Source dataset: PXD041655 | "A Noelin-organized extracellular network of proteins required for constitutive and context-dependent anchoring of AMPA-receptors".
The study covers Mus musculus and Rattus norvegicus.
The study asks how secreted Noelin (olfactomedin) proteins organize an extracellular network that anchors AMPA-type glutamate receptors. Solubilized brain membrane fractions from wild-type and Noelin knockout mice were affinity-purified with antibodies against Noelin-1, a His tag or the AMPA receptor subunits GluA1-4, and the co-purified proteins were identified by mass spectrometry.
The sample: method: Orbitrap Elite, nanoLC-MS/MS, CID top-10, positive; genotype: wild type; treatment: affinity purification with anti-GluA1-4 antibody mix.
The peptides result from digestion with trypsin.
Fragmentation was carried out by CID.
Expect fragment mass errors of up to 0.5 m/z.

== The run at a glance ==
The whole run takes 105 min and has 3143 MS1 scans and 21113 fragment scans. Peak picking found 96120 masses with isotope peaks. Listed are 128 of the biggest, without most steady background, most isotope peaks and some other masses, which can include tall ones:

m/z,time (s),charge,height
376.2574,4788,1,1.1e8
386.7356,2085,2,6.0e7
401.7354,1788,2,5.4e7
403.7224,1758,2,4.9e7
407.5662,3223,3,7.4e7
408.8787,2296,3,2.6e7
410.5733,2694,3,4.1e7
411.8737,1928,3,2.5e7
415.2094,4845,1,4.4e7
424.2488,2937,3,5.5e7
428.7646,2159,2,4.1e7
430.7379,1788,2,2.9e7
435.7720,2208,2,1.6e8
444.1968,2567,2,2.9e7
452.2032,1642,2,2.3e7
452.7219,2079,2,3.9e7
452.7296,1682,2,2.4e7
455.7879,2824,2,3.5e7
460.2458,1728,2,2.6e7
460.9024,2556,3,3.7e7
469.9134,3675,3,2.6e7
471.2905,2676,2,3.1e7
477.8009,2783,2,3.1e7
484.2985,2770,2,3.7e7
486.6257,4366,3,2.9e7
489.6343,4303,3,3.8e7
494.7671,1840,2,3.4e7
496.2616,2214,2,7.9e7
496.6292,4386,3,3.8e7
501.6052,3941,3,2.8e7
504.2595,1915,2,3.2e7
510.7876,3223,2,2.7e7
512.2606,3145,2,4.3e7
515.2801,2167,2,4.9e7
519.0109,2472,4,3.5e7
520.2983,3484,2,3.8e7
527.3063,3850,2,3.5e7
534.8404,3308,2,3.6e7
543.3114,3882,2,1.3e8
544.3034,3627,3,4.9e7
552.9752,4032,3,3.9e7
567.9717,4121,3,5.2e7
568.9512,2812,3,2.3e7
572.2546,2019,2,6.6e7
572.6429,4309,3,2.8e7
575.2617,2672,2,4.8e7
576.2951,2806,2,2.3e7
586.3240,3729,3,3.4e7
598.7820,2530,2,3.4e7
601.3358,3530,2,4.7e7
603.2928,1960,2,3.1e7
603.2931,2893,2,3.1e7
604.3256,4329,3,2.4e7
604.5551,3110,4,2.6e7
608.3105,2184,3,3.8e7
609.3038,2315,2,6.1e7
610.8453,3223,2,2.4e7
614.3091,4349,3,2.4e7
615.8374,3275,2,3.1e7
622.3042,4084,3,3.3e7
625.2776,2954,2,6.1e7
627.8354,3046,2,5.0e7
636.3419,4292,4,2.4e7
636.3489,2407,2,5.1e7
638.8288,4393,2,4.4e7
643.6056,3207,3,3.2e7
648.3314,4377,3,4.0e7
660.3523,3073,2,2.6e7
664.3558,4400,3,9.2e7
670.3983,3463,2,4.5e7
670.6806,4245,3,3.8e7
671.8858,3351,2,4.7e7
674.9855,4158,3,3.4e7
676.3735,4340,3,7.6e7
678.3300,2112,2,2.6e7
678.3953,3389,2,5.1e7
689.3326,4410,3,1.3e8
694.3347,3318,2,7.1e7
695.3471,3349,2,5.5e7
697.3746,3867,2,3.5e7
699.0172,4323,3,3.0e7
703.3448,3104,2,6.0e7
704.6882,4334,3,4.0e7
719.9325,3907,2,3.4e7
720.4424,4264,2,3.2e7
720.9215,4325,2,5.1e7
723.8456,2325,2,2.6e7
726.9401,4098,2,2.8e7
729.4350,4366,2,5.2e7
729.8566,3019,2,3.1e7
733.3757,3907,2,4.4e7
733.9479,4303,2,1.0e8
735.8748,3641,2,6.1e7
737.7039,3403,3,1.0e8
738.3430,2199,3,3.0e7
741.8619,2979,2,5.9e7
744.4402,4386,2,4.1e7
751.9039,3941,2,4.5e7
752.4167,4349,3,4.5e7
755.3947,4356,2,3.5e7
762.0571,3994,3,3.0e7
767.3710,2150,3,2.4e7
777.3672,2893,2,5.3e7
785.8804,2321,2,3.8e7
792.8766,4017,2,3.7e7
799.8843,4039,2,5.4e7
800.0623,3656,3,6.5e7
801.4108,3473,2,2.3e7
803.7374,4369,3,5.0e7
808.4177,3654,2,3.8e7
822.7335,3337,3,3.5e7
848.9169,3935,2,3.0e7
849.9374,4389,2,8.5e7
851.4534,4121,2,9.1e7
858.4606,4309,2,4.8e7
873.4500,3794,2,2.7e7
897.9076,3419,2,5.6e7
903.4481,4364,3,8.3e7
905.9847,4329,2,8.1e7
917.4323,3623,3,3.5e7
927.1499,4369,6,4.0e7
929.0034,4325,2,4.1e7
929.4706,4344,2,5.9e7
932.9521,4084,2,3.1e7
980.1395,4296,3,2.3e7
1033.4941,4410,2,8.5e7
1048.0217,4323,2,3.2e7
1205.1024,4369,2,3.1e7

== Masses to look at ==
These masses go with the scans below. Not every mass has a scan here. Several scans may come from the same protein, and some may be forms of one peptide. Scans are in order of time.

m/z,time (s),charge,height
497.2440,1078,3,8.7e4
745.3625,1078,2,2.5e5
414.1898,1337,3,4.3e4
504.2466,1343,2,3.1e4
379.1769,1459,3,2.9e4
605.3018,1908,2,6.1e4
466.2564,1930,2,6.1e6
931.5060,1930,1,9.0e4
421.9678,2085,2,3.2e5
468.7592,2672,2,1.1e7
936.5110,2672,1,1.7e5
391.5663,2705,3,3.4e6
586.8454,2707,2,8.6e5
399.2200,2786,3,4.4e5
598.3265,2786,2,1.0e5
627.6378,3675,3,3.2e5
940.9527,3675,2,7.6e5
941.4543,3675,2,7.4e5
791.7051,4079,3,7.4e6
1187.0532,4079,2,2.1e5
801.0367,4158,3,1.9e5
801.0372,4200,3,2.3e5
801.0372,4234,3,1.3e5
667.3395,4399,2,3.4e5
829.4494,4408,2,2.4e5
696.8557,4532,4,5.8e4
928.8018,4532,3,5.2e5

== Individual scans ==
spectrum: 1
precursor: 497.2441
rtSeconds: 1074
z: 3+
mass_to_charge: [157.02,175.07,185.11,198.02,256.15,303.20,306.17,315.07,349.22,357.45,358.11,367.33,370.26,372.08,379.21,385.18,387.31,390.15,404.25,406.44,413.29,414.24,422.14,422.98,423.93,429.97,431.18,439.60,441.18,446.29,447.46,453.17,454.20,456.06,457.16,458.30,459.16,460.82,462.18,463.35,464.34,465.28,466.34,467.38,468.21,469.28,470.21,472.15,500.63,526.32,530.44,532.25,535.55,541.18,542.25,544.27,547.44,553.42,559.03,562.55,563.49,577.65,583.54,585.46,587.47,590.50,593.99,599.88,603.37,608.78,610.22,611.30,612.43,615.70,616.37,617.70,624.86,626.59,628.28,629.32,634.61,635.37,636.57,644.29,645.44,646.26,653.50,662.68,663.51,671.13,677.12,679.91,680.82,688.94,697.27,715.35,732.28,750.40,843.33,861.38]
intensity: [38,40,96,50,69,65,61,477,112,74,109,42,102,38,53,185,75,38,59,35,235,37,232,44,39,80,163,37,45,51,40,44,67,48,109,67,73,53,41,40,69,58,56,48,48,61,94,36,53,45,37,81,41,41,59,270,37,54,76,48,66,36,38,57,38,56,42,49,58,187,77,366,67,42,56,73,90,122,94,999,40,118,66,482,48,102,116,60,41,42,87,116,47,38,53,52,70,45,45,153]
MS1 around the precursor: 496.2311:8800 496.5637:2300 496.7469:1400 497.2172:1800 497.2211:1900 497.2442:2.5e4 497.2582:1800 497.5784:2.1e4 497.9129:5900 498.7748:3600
Sequence: LAAESSSSQPTQQR
Confidence in the match: high
Peak labels: y1 at 175.07; b2 at 185.11; b3 at 256.15; y2 at 303.20; y5^2 or b7-H2O^2 at 315.07; b8-H2O^2 at 358.11; b4 at 385.18; y3-H2O at 413.29; b9-H2O^2 at 422.14; y3 at 431.18; b5 at 472.15; y4 at 532.25; y10-H2O^2 at 544.27; y11-H2O^2 at 608.78; y5-H2O at 611.30; y5-H2O isotope at 612.43; b7-H2O at 628.28; y5 at 629.32; y12-H2O^2 at 644.29; b7 at 646.26; y12^2 at 653.50; y13-H2O^2 at 679.91; b9 at 861.38

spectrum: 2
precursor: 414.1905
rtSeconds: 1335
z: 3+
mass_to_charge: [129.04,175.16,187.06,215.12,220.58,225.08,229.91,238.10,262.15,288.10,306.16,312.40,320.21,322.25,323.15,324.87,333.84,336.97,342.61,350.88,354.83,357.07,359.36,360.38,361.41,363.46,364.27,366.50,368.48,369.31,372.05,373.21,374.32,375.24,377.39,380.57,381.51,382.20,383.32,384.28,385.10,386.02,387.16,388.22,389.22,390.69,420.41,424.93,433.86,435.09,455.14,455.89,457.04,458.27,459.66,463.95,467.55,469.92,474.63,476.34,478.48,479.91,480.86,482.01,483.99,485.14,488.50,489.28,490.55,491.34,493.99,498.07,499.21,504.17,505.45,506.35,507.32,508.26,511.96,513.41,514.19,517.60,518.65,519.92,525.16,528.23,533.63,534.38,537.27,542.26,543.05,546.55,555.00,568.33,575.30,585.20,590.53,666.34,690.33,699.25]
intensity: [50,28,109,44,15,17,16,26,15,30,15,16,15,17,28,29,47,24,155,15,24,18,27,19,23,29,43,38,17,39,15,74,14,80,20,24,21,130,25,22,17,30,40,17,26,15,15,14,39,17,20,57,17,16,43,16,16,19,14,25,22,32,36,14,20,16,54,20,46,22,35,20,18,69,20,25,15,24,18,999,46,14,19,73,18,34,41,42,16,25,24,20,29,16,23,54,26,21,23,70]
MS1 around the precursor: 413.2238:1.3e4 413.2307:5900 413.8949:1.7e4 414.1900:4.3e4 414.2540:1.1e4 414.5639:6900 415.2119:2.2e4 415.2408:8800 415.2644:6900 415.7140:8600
Sequence: ANHPMDAEVT[Formyl]K
Confidence in the match: medium
Not ruled out: ANHPMDAEVTK[Formyl], very low
Too few site-determining ions to place the modification firmly.
Peak labels (top candidate): b3 at 323.15; y3 at 375.24; y4 at 504.17; y5 at 575.30; b6 at 666.34; y6 at 690.33

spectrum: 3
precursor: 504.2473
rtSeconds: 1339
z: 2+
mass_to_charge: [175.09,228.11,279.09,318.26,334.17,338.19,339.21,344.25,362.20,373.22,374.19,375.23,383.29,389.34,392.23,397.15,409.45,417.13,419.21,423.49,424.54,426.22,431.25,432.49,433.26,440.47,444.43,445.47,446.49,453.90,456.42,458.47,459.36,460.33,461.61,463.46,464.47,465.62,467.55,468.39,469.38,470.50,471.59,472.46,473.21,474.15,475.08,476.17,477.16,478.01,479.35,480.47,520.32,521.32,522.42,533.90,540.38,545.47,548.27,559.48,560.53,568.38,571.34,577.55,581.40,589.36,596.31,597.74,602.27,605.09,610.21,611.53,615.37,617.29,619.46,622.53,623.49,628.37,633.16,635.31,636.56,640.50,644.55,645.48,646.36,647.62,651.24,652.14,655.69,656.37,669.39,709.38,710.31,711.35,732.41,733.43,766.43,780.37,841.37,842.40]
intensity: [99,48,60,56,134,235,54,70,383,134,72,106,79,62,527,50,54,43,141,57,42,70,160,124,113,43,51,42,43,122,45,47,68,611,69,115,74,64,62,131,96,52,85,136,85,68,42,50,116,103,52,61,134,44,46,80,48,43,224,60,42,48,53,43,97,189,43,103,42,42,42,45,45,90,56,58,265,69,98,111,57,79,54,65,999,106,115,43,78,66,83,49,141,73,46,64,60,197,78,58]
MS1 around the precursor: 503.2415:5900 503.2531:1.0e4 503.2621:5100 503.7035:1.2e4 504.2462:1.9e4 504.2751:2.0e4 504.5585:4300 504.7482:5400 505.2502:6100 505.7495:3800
Sequence: [Gln->pyro-Glu]-QLHGESPTR
Confidence in the match: high
Peak labels: y1 at 175.09; a3 at 334.17; b3-H2O at 344.25; b3 at 362.20; y3 at 373.22; y7^2 at 392.23; b4 at 419.21; y4 at 460.33; a5 at 520.32; b5 at 548.27; y5-H2O at 571.34; y5 at 589.36; b6-H2O at 617.29; y6-H2O at 628.37; b6 at 635.31; y6 at 646.36; b7 at 732.41

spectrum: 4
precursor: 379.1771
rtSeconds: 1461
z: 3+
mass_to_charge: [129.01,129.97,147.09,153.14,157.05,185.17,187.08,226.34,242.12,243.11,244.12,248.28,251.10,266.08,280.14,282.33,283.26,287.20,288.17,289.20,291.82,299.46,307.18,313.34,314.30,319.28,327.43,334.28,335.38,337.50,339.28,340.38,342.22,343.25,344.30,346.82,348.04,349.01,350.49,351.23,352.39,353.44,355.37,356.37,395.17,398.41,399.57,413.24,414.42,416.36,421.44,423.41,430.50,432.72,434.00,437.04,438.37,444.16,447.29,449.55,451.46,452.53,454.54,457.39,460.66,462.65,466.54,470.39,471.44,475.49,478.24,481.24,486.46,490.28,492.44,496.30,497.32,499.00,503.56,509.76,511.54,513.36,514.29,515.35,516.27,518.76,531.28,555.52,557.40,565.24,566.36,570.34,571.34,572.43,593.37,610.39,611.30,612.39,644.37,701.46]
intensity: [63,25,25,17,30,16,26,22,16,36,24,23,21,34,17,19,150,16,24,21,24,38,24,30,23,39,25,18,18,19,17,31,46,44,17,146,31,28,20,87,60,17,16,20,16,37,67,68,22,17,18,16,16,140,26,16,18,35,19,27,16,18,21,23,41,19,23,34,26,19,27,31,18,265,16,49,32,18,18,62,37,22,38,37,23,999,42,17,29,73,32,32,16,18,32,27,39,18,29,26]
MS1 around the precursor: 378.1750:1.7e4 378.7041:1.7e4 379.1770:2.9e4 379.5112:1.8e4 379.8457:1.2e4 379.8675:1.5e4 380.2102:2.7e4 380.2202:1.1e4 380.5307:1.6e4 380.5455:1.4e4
Sequence: VGDYGLSHC[Carbamidomethyl]K
Confidence in the match: high
Peak labels: y1 at 147.09; b2 at 157.05; y7-NH3^3 or y7-H2O^3 at 283.26; y2 at 307.18; b7^2 at 346.82; y6^2 at 351.23; y7^2 at 432.72; y3 at 444.16; y8^2 at 490.28; y9^2 at 518.76; y4 at 531.28; y5 at 644.37

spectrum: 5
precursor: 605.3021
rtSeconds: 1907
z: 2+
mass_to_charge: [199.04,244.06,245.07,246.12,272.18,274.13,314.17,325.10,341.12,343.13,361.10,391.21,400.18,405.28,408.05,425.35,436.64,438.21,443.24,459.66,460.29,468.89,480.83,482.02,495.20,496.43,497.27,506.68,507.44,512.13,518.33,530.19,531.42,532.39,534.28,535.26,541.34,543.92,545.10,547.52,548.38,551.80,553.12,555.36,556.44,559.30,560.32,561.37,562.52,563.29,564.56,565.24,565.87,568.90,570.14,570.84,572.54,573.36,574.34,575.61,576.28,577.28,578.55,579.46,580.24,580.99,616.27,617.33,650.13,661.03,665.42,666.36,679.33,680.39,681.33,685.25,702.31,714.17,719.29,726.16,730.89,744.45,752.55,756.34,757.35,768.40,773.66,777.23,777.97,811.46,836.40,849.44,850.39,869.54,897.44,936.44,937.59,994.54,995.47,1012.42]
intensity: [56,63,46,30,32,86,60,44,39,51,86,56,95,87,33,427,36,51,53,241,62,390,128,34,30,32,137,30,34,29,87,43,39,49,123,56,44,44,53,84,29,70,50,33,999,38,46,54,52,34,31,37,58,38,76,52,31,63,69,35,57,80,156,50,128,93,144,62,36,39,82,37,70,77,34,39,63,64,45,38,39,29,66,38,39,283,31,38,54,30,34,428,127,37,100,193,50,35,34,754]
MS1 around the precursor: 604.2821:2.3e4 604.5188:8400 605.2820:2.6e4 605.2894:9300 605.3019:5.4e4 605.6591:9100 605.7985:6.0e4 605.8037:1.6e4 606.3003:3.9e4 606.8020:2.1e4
Sequence: SWSPSAPPPQR
Confidence in the match: high
Peak labels: b2 at 274.13; b3-H2O at 343.13; b3 at 361.10; y3 at 400.18; y8^2 at 425.35; y9^2 at 468.89; y4 at 497.27; y5-NH3 at 577.28; b6 at 616.27; b6 isotope at 617.33; y6 at 665.42; y6 isotope at 666.36; y8 at 849.44; y8 isotope at 850.39; y9 at 936.44; y9 isotope at 937.59

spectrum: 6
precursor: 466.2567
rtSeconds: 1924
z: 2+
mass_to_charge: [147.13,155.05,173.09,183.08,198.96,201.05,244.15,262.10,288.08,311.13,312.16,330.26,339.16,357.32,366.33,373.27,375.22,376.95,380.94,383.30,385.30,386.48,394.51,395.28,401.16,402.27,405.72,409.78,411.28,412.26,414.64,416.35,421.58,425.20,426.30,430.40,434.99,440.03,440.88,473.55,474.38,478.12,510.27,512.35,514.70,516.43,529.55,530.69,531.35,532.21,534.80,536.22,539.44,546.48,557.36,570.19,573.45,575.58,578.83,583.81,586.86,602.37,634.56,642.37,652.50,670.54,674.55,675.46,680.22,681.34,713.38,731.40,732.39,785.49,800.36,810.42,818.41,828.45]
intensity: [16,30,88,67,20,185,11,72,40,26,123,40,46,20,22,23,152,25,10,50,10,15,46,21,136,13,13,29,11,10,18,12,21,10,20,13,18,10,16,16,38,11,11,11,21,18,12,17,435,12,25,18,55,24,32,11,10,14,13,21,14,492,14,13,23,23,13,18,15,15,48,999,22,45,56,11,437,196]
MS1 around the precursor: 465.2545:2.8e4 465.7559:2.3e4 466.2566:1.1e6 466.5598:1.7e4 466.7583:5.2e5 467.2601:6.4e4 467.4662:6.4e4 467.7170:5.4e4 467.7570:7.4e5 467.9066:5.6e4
Sequence: LSEAGVLDK
Confidence in the match: high
Peak labels: a2 at 173.09; b2-H2O at 183.08; b2 at 201.05; y2 at 262.10; b3-H2O at 312.16; b3 at 330.26; y7^2 at 366.33; y3 at 375.22; b4-H2O at 383.30; b4 at 401.16; b4 isotope at 402.27; y8^2 at 409.78; y4 at 474.38; y5 at 531.35; y5 isotope at 532.21; b6-H2O at 539.44; b6 at 557.36; y6 at 602.37; b7-H2O at 652.50; b7 at 670.54; y7-H2O at 713.38; y7 at 731.40; y7 isotope at 732.39; b8 at 785.49; y8-H2O at 800.36; y8 at 818.41

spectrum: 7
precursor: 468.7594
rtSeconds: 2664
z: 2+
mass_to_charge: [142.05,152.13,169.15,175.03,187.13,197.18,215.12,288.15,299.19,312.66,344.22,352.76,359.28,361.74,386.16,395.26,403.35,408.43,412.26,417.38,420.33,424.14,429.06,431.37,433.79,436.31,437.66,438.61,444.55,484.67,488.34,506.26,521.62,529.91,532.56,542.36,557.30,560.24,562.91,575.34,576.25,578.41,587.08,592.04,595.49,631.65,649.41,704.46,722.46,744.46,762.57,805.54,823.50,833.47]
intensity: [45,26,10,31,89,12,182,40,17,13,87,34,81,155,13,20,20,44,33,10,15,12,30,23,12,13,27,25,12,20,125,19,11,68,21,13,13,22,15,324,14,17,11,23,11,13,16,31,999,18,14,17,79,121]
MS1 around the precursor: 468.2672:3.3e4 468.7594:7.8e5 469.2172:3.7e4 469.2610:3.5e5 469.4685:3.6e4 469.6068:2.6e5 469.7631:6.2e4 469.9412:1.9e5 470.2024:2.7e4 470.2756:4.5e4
Sequence: LTFSEAIR
Confidence in the match: high
Peak labels: y1 at 175.03; a2 at 187.13; b2 at 215.12; b3-H2O at 344.22; y6-H2O^2 at 352.76; y3 at 359.28; y6^2 at 361.74; y7^2 at 412.26; b4-H2O at 431.37; y4 at 488.34; b5-H2O at 560.24; y5 at 575.34; y5 isotope at 576.25; y6-H2O at 704.46; y6 at 722.46; y7 at 823.50

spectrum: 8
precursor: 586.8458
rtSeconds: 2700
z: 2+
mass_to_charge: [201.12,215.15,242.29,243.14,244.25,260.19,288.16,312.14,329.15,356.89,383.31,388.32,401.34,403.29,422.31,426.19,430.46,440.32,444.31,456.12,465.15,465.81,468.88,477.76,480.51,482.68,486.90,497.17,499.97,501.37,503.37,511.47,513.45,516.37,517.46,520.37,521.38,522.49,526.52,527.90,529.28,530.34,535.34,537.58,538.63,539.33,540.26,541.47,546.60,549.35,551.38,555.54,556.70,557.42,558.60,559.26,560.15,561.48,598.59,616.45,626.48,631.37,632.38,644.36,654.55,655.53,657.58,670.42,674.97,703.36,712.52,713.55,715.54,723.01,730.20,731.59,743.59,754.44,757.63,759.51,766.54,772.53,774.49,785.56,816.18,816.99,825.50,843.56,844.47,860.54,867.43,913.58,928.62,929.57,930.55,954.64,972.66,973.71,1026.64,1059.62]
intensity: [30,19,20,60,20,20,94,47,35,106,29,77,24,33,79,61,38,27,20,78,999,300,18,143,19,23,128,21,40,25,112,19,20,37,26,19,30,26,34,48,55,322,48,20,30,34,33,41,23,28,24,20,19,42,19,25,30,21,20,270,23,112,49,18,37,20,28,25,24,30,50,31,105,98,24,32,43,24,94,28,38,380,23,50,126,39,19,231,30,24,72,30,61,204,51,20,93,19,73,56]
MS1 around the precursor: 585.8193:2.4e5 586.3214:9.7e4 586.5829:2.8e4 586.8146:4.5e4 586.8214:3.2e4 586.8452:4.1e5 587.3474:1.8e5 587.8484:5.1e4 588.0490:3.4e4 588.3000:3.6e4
Against scan 6, this peptide measures about 241.18 Da heavier. Recurring here: scan 6's b2, b4, b6, b7 and b8. Moved by the same mass: that scan's y2 to 503.37 (y4 here), y3 to 616.45 (y5 here), y4 to 715.54 (y6 here), y5 to 772.53 (y7 here), y6 to 843.56 (y8 here).
Sequence: LSEAGVLDKLK
Confidence in the match: high
Peak labels: b2 at 201.12; y2 at 260.19; b3-H2O at 312.14; b4-H2O at 383.31; y3 at 388.32; b4 at 401.34; b5-H2O at 440.32; y9^2 at 486.90; y4 at 503.37; y10^2 at 530.34; b6-H2O at 539.33; b6 at 557.42; b6 isotope at 558.60; y5 at 616.45; b7 at 670.42; y6 at 715.54; y7 at 772.53; b8 at 785.56; y8 at 843.56; y8 isotope at 844.47; b9 at 913.58; y9-H2O at 954.64; y9 at 972.66; y9 isotope at 973.71; b10 at 1026.64; y10 at 1059.62

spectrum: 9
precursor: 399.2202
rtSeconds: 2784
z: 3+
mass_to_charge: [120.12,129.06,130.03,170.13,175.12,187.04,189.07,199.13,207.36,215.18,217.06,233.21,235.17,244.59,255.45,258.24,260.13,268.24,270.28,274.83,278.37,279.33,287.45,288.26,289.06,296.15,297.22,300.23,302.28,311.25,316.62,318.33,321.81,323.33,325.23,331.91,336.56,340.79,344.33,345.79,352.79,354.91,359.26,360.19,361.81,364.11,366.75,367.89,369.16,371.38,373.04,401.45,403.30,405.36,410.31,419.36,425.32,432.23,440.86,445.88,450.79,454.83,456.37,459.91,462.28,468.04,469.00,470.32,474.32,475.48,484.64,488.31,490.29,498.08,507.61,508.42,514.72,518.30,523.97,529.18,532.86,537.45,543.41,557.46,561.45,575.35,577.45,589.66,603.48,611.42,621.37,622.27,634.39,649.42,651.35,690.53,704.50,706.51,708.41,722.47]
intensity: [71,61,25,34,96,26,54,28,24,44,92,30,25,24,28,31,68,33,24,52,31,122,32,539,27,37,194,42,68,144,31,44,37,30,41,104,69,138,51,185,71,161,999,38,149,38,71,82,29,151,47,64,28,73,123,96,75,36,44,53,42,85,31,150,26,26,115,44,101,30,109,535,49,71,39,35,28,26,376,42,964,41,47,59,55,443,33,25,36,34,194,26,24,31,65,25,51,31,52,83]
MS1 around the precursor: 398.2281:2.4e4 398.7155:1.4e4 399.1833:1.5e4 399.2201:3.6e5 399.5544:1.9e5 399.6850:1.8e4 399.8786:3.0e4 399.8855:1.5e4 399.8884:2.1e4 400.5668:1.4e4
Against scan 7, the neutral mass is about 259.13 Da heavier. Recurring here: scan 7's y1, y3, y4, y5, y6 and y6^2. Moved by the same mass: that scan's b2 to 474.32 (b4 here).
Sequence: MKLTFSEAIR
Confidence in the match: high
Peak labels: imm. F at 120.12; y1 at 175.12; b2 at 260.13; y5-H2O^2 at 279.33; y2 at 288.26; b5^2 at 311.25; b6-H2O^2 at 345.79; b6^2 at 354.91; y3 at 359.26; y3 isotope at 360.19; y6^2 at 361.81; b7-H2O^2 at 410.31; b7^2 at 419.36; b8^2 at 454.83; y8-H2O^2 at 459.91; y8^2 at 469.00; b4 at 474.32; b4 isotope at 475.48; y4 at 488.31; y9-H2O^2 at 523.97; y9^2 at 532.86; y5 at 575.35; b5 at 621.37; b5 isotope at 622.27; b6 at 708.41; y6 at 722.47

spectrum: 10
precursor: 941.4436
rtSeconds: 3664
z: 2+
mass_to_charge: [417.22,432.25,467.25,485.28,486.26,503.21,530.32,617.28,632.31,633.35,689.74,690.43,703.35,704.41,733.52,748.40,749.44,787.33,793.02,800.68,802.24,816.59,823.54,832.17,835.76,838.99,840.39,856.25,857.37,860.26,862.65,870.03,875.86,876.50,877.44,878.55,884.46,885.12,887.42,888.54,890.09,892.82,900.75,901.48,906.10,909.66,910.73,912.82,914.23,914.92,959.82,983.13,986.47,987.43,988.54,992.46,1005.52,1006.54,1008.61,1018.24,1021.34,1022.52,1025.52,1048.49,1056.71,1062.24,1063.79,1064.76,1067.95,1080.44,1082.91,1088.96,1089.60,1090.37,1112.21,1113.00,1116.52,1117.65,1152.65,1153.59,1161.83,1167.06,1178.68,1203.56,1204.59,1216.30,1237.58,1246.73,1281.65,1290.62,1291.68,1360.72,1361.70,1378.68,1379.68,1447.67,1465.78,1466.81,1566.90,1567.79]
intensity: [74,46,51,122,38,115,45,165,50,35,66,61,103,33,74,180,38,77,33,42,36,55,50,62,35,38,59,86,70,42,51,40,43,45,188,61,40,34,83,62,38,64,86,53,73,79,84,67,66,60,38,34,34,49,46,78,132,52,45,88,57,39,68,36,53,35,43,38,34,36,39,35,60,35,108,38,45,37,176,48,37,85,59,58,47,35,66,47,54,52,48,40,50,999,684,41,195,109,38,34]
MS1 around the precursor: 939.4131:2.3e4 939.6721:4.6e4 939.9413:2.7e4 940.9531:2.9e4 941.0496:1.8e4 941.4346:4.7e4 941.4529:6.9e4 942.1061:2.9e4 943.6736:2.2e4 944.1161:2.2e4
Sequence: LSNTSPEFQ[Deamidated]EMSLLER
Confidence in the match: medium
Not ruled out: LSNTSPEFQEMSLLER as its M+1 isotope, very low; LSN[Deamidated]TSPEFQEMSLLER, very low
Peak labels (top candidate): y3 at 417.22; b5-H2O at 485.28; b5 at 503.21; y4 at 530.32; y5 at 617.28; y6 at 748.40; y6 isotope at 749.44; b8 at 876.50; y7 at 877.44; y7 isotope at 878.55; b9-H2O at 987.43; b9 at 1005.52; b10-H2O at 1116.52; b10-H2O isotope at 1117.65; a11 at 1237.58; y11-H2O at 1361.70; y11 at 1379.68; b13-H2O at 1447.67; b13 at 1465.78

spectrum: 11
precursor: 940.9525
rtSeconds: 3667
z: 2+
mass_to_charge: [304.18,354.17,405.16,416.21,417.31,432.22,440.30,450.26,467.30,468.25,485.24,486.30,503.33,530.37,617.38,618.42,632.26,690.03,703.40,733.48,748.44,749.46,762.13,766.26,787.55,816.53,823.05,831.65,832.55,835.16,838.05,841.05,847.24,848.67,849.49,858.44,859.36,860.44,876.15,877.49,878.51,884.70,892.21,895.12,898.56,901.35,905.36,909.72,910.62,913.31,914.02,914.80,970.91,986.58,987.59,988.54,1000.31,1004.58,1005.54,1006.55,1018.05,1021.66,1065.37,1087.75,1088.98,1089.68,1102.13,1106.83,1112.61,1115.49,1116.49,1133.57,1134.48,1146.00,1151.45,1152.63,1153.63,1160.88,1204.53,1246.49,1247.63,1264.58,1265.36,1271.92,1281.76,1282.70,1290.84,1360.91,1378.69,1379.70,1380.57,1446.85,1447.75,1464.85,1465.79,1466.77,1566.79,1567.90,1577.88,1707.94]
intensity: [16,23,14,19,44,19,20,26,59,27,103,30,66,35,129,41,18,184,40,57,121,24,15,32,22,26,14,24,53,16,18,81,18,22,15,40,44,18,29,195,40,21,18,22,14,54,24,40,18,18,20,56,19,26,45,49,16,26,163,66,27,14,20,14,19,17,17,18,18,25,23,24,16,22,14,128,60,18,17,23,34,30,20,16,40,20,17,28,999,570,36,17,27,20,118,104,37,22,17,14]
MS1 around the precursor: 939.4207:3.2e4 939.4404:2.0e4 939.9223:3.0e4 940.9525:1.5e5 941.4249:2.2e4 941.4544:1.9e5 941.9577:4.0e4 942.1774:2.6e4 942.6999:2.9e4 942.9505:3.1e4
Sequence: LSNTSPEFQEMSLLER
Confidence in the match: high
Peak labels: y2 at 304.18; y3 at 417.31; b5-H2O at 485.24; b5 at 503.33; y4 at 530.37; y5 at 617.38; y5 isotope at 618.42; y11^2 at 690.03; y12^2 at 733.48; y6 at 748.44; y6 isotope at 749.46; y14^2 at 841.05; b8-H2O at 858.44; y7 at 877.49; y7 isotope at 878.51; b9-H2O at 986.58; y8-NH3 at 988.54; b9 at 1004.58; y8 at 1005.54; y8 isotope at 1006.55; b10-H2O at 1115.49; b10 at 1133.57; b10 isotope at 1134.48; y9 at 1152.63; y9 isotope at 1153.63; b11-H2O at 1246.49; b11-NH3 at 1247.63; y10 at 1281.76; y10 isotope at 1282.70; y11 at 1378.69; y11 isotope at 1379.70; b13 at 1464.85; y12 at 1465.79; y12 isotope at 1466.77; y13 at 1566.79; y13 isotope at 1567.90

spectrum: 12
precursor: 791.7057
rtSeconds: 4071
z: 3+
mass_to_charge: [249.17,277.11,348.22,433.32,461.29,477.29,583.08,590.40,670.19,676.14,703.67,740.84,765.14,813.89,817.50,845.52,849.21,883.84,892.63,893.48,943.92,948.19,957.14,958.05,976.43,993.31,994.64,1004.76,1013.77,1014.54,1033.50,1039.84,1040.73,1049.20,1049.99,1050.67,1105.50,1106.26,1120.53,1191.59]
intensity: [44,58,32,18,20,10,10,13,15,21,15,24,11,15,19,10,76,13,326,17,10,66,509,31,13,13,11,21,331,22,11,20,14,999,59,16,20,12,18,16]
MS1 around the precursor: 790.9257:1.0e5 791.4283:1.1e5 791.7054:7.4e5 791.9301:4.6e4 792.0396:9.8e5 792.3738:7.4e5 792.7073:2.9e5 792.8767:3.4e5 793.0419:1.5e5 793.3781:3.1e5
Sequence: YLALESMC[Carbamidomethyl]TLASSEFSHEAVK
Confidence in the match: high
Peak labels: a2 at 249.17; b2 at 277.11; b3 at 348.22; b4 at 461.29; y18^3 at 676.14; y15^2 at 849.21; y16^2 at 892.63; y17^2 at 957.14; y18^2 at 1013.77; y19^2 at 1049.20; y10 at 1120.53; y11 at 1191.59

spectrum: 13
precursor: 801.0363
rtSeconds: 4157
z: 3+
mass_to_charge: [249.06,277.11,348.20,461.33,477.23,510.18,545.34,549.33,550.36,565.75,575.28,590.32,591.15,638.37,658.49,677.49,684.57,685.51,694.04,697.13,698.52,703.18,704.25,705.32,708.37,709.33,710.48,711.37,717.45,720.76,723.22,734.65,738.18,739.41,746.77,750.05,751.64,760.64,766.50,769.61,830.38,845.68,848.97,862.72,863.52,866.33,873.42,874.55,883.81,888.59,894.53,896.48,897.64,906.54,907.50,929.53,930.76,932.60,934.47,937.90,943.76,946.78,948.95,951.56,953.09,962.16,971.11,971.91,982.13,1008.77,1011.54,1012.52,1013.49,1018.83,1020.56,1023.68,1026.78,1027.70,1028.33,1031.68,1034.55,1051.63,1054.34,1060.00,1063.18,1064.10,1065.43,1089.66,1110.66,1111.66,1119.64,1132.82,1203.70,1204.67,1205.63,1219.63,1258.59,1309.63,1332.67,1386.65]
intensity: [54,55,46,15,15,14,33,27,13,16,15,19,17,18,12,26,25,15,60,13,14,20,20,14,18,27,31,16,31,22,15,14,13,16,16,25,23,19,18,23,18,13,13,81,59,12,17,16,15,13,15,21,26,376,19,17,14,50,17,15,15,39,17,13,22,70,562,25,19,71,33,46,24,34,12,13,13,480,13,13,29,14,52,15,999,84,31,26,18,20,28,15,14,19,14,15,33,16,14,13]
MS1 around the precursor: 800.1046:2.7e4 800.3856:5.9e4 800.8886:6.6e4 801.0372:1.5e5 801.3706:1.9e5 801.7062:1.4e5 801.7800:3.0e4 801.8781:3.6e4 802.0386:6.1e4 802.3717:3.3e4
Sequence: YLALESMC[Carbamidomethyl]TLAS[Formyl]SEFSHEAVK
Confidence in the match: very low
Not ruled out: YLALESMC[Carbamidomethyl]TLASSEFS[Formyl]HEAVK, very low; YLALESMC[Carbamidomethyl]TLASS[Formyl]EFSHEAVK, very low
Too few site-determining ions to place the modification firmly.
Peak labels (top candidate): a2 at 249.06; b2 at 277.11; b3 at 348.20; b6 at 677.49; y13^2 at 717.45; y15^2 at 862.72; y16^2 at 906.54; y17^2 at 971.11; y18^2 at 1027.70; y19^2 at 1063.18

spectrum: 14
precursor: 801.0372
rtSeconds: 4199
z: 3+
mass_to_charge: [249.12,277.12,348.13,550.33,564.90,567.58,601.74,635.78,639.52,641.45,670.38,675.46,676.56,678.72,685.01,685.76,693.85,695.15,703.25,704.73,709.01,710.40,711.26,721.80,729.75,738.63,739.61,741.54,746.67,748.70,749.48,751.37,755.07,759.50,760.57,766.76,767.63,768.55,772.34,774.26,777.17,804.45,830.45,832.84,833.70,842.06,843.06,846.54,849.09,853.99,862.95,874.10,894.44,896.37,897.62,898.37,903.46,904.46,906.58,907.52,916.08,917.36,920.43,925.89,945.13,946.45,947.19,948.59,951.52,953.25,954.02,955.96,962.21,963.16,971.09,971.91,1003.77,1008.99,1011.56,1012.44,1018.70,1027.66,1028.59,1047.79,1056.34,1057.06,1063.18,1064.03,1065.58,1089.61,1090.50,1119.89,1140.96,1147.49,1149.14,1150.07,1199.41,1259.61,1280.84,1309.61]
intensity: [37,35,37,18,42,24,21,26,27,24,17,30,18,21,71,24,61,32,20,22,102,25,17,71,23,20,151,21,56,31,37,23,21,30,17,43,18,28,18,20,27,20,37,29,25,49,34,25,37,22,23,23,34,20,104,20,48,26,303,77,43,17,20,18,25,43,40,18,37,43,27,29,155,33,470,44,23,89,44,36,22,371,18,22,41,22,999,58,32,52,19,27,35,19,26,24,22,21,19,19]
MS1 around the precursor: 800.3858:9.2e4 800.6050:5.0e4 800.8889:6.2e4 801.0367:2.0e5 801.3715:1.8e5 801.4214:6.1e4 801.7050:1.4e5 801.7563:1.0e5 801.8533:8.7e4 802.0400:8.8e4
Sequence: YLALES[Formyl]MC[Carbamidomethyl]TLASSEFSHEAVK
Confidence in the match: very low
Not ruled out: YLALESMC[Carbamidomethyl]TLAS[Formyl]SEFSHEAVK, very low; YLALESMC[Carbamidomethyl]T[Formyl]LASSEFSHEAVK, very low
Too few site-determining ions to place the modification firmly.
Peak labels (top candidate): a2 at 249.12; b2 at 277.12; b3 at 348.13; y19^3 at 709.01; y15^2 at 849.09; y16-H2O^2 at 897.62; y16^2 at 906.58; y8 at 946.45; y17-H2O^2 at 962.21; y17^2 at 971.09; y18^2 at 1027.66; y19^2 at 1063.18

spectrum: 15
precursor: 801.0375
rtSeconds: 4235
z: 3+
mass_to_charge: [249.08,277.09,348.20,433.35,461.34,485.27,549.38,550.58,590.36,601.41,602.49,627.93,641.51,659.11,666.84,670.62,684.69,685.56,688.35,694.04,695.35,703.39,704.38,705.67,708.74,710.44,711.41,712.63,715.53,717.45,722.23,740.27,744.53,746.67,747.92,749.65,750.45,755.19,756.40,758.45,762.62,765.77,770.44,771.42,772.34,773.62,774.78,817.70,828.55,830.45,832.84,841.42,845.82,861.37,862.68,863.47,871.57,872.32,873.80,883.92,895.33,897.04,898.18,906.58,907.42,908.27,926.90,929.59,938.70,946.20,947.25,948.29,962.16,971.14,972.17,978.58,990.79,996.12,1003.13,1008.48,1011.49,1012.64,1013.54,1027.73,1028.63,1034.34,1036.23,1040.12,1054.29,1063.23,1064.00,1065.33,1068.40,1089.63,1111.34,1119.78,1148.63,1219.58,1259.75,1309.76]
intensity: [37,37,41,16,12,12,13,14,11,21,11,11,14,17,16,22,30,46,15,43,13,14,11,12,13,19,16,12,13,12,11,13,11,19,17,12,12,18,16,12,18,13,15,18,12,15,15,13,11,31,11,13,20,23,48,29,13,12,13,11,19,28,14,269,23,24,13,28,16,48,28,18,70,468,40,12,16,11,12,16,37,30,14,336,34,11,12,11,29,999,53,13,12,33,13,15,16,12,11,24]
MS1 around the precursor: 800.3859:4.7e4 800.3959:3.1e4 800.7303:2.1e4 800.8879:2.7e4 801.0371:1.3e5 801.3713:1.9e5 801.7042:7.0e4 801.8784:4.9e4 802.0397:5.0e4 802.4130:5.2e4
Against scan 12, this peptide measures about 28.00 Da heavier. The peaks in common include that scan's b2 and b3. Shifted by that mass, divided by the ion's charge: scan 12's y16^2 to 906.58, y17^2 to 971.14, y18^2 to 1027.73, y19^2 to 1063.23.
Sequence: YLALESMC[Carbamidomethyl]TLAS[Formyl]SEFSHEAVK
Confidence in the match: low
Not ruled out: YLALESMC[Carbamidomethyl]TLASS[Formyl]EFSHEAVK, very low
Too few site-determining ions to place the modification firmly.
Peak labels (top candidate): a2 at 249.08; b2 at 277.09; b3 at 348.20; y11-H2O^2 at 601.41; b12^2 at 684.69; y16^2 at 906.58; y17^2 at 971.14; y18^2 at 1027.73; y19^2 at 1063.23

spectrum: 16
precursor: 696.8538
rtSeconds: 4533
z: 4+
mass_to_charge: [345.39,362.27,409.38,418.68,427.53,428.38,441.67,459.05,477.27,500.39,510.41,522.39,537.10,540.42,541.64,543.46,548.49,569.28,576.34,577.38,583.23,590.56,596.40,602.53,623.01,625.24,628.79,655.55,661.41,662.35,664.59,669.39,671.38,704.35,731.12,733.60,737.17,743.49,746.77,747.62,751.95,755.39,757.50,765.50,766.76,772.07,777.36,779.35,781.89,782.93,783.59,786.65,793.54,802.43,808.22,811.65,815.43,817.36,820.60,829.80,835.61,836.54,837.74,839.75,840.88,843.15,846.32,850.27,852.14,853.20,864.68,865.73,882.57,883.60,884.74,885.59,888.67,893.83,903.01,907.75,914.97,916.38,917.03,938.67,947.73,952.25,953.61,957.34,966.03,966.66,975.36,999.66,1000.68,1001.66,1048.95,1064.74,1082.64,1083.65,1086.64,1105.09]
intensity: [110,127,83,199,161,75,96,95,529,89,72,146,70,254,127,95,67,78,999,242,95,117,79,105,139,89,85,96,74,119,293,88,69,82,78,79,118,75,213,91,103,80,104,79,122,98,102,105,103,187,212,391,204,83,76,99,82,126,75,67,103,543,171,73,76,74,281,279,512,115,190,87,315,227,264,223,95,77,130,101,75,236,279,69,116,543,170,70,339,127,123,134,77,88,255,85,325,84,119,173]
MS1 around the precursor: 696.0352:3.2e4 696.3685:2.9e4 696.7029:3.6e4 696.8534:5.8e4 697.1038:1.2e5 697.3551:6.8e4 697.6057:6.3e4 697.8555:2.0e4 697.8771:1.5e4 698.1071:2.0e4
Sequence: LSILLDQVAEMQDELSYFLVDSAGK
Confidence in the match: high
Peak labels: y4 at 362.27; y5 at 477.27; b5-H2O at 522.39; b5 at 540.42; y6 at 576.34; y6 isotope at 577.38; b7-H2O at 765.50; b7 at 783.59; y14^2 at 786.65; b14^2 at 793.54; y8 at 836.54; y8 isotope at 837.74; y15^2 at 852.14; b8 at 882.57; b8 isotope at 883.60; y16^2 at 916.38; y17^2 at 952.25; b9 at 953.61; b17-H2O^2 at 966.03; y9 at 999.66; y9 isotope at 1000.68; y18^2 at 1001.66; b10 at 1082.64; b10 isotope at 1083.65; y10 at 1086.64; b19^2 at 1105.09

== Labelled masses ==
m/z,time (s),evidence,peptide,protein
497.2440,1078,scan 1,LAAESSSSQPTQQR,Dtna
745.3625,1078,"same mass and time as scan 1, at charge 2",LAAESSSSQPTQQR,Dtna
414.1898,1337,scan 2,ANHPMDAEVT[Formyl]K (site uncertain),Ap2a1
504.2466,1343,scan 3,[Gln->pyro-Glu]-QLHGESPTR,Rims2
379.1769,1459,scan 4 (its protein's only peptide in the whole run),VGDYGLSHC[Carbamidomethyl]K,Aatk (rests on one peptide)
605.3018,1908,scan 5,SWSPSAPPPQR,Rims2
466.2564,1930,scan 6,LSEAGVLDK,Gria4
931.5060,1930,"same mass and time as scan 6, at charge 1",LSEAGVLDK,Gria4
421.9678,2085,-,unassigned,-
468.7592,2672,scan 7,LTFSEAIR,Gria4
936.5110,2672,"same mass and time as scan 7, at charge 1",LTFSEAIR,Gria4
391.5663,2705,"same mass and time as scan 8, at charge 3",LSEAGVLDKLK,Gria4
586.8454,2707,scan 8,LSEAGVLDKLK,Gria4
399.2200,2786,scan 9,MKLTFSEAIR,Gria4
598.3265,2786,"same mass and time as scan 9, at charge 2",MKLTFSEAIR,Gria4
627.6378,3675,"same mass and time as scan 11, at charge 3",LSNTSPEFQEMSLLER,Sacm1l
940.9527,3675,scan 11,LSNTSPEFQEMSLLER,Sacm1l
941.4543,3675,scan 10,LSNTSPEFQ[Deamidated]EMSLLER (modification uncertain),Sacm1l
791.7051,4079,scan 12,YLALESMC[Carbamidomethyl]TLASSEFSHEAVK,Ap2a1 (or a close relative)
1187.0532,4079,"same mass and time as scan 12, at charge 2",YLALESMC[Carbamidomethyl]TLASSEFSHEAVK,Ap2a1 (or a close relative)
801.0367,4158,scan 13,YLALESMC[Carbamidomethyl]TLAS[Formyl]SEFSHEAVK (site uncertain),Ap2a1 (or a close relative)
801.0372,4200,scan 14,YLALES[Formyl]MC[Carbamidomethyl]TLASSEFSHEAVK (only a guess),"Ap2a1 (or a close relative), if the peptide is right"
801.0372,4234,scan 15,YLALESMC[Carbamidomethyl]TLAS[Formyl]SEFSHEAVK (site uncertain),Ap2a1 (or a close relative)
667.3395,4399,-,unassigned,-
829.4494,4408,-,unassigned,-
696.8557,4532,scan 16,LSILLDQVAEMQDELSYFLVDSAGK,Sacm1l
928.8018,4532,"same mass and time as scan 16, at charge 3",LSILLDQVAEMQDELSYFLVDSAGK,Sacm1l

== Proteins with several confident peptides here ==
- Scans 2, 12, 13 and 15: 2 peptides of AP-2 complex subunit alpha-1 (Ap2a1, P17426). These scans cover residues 347-367 and 895-905 of its 977 residues. 1 of the peptides could also come from a close relative. Scan 14 may belong here too.
- Scans 3 and 5: 2 peptides of Regulating synaptic membrane exocytosis protein 2 (Rims2, Q9EQZ7). These scans cover residues 960-968 and 1037-1047 of its 1530 residues.
- Scans 6, 7, 8 and 9: 4 peptides of Glutamate receptor 4 (Gria4, Q9Z2W8). These scans cover residues 775-785 and 847-856 of its 902 residues.
- Scans 10, 11 and 16: 2 peptides of Phosphatidylinositol-3-phosphatase SAC1 (Sacm1l, Q9EP69). These scans cover residues 146-161 and 352-376 of its 587 residues.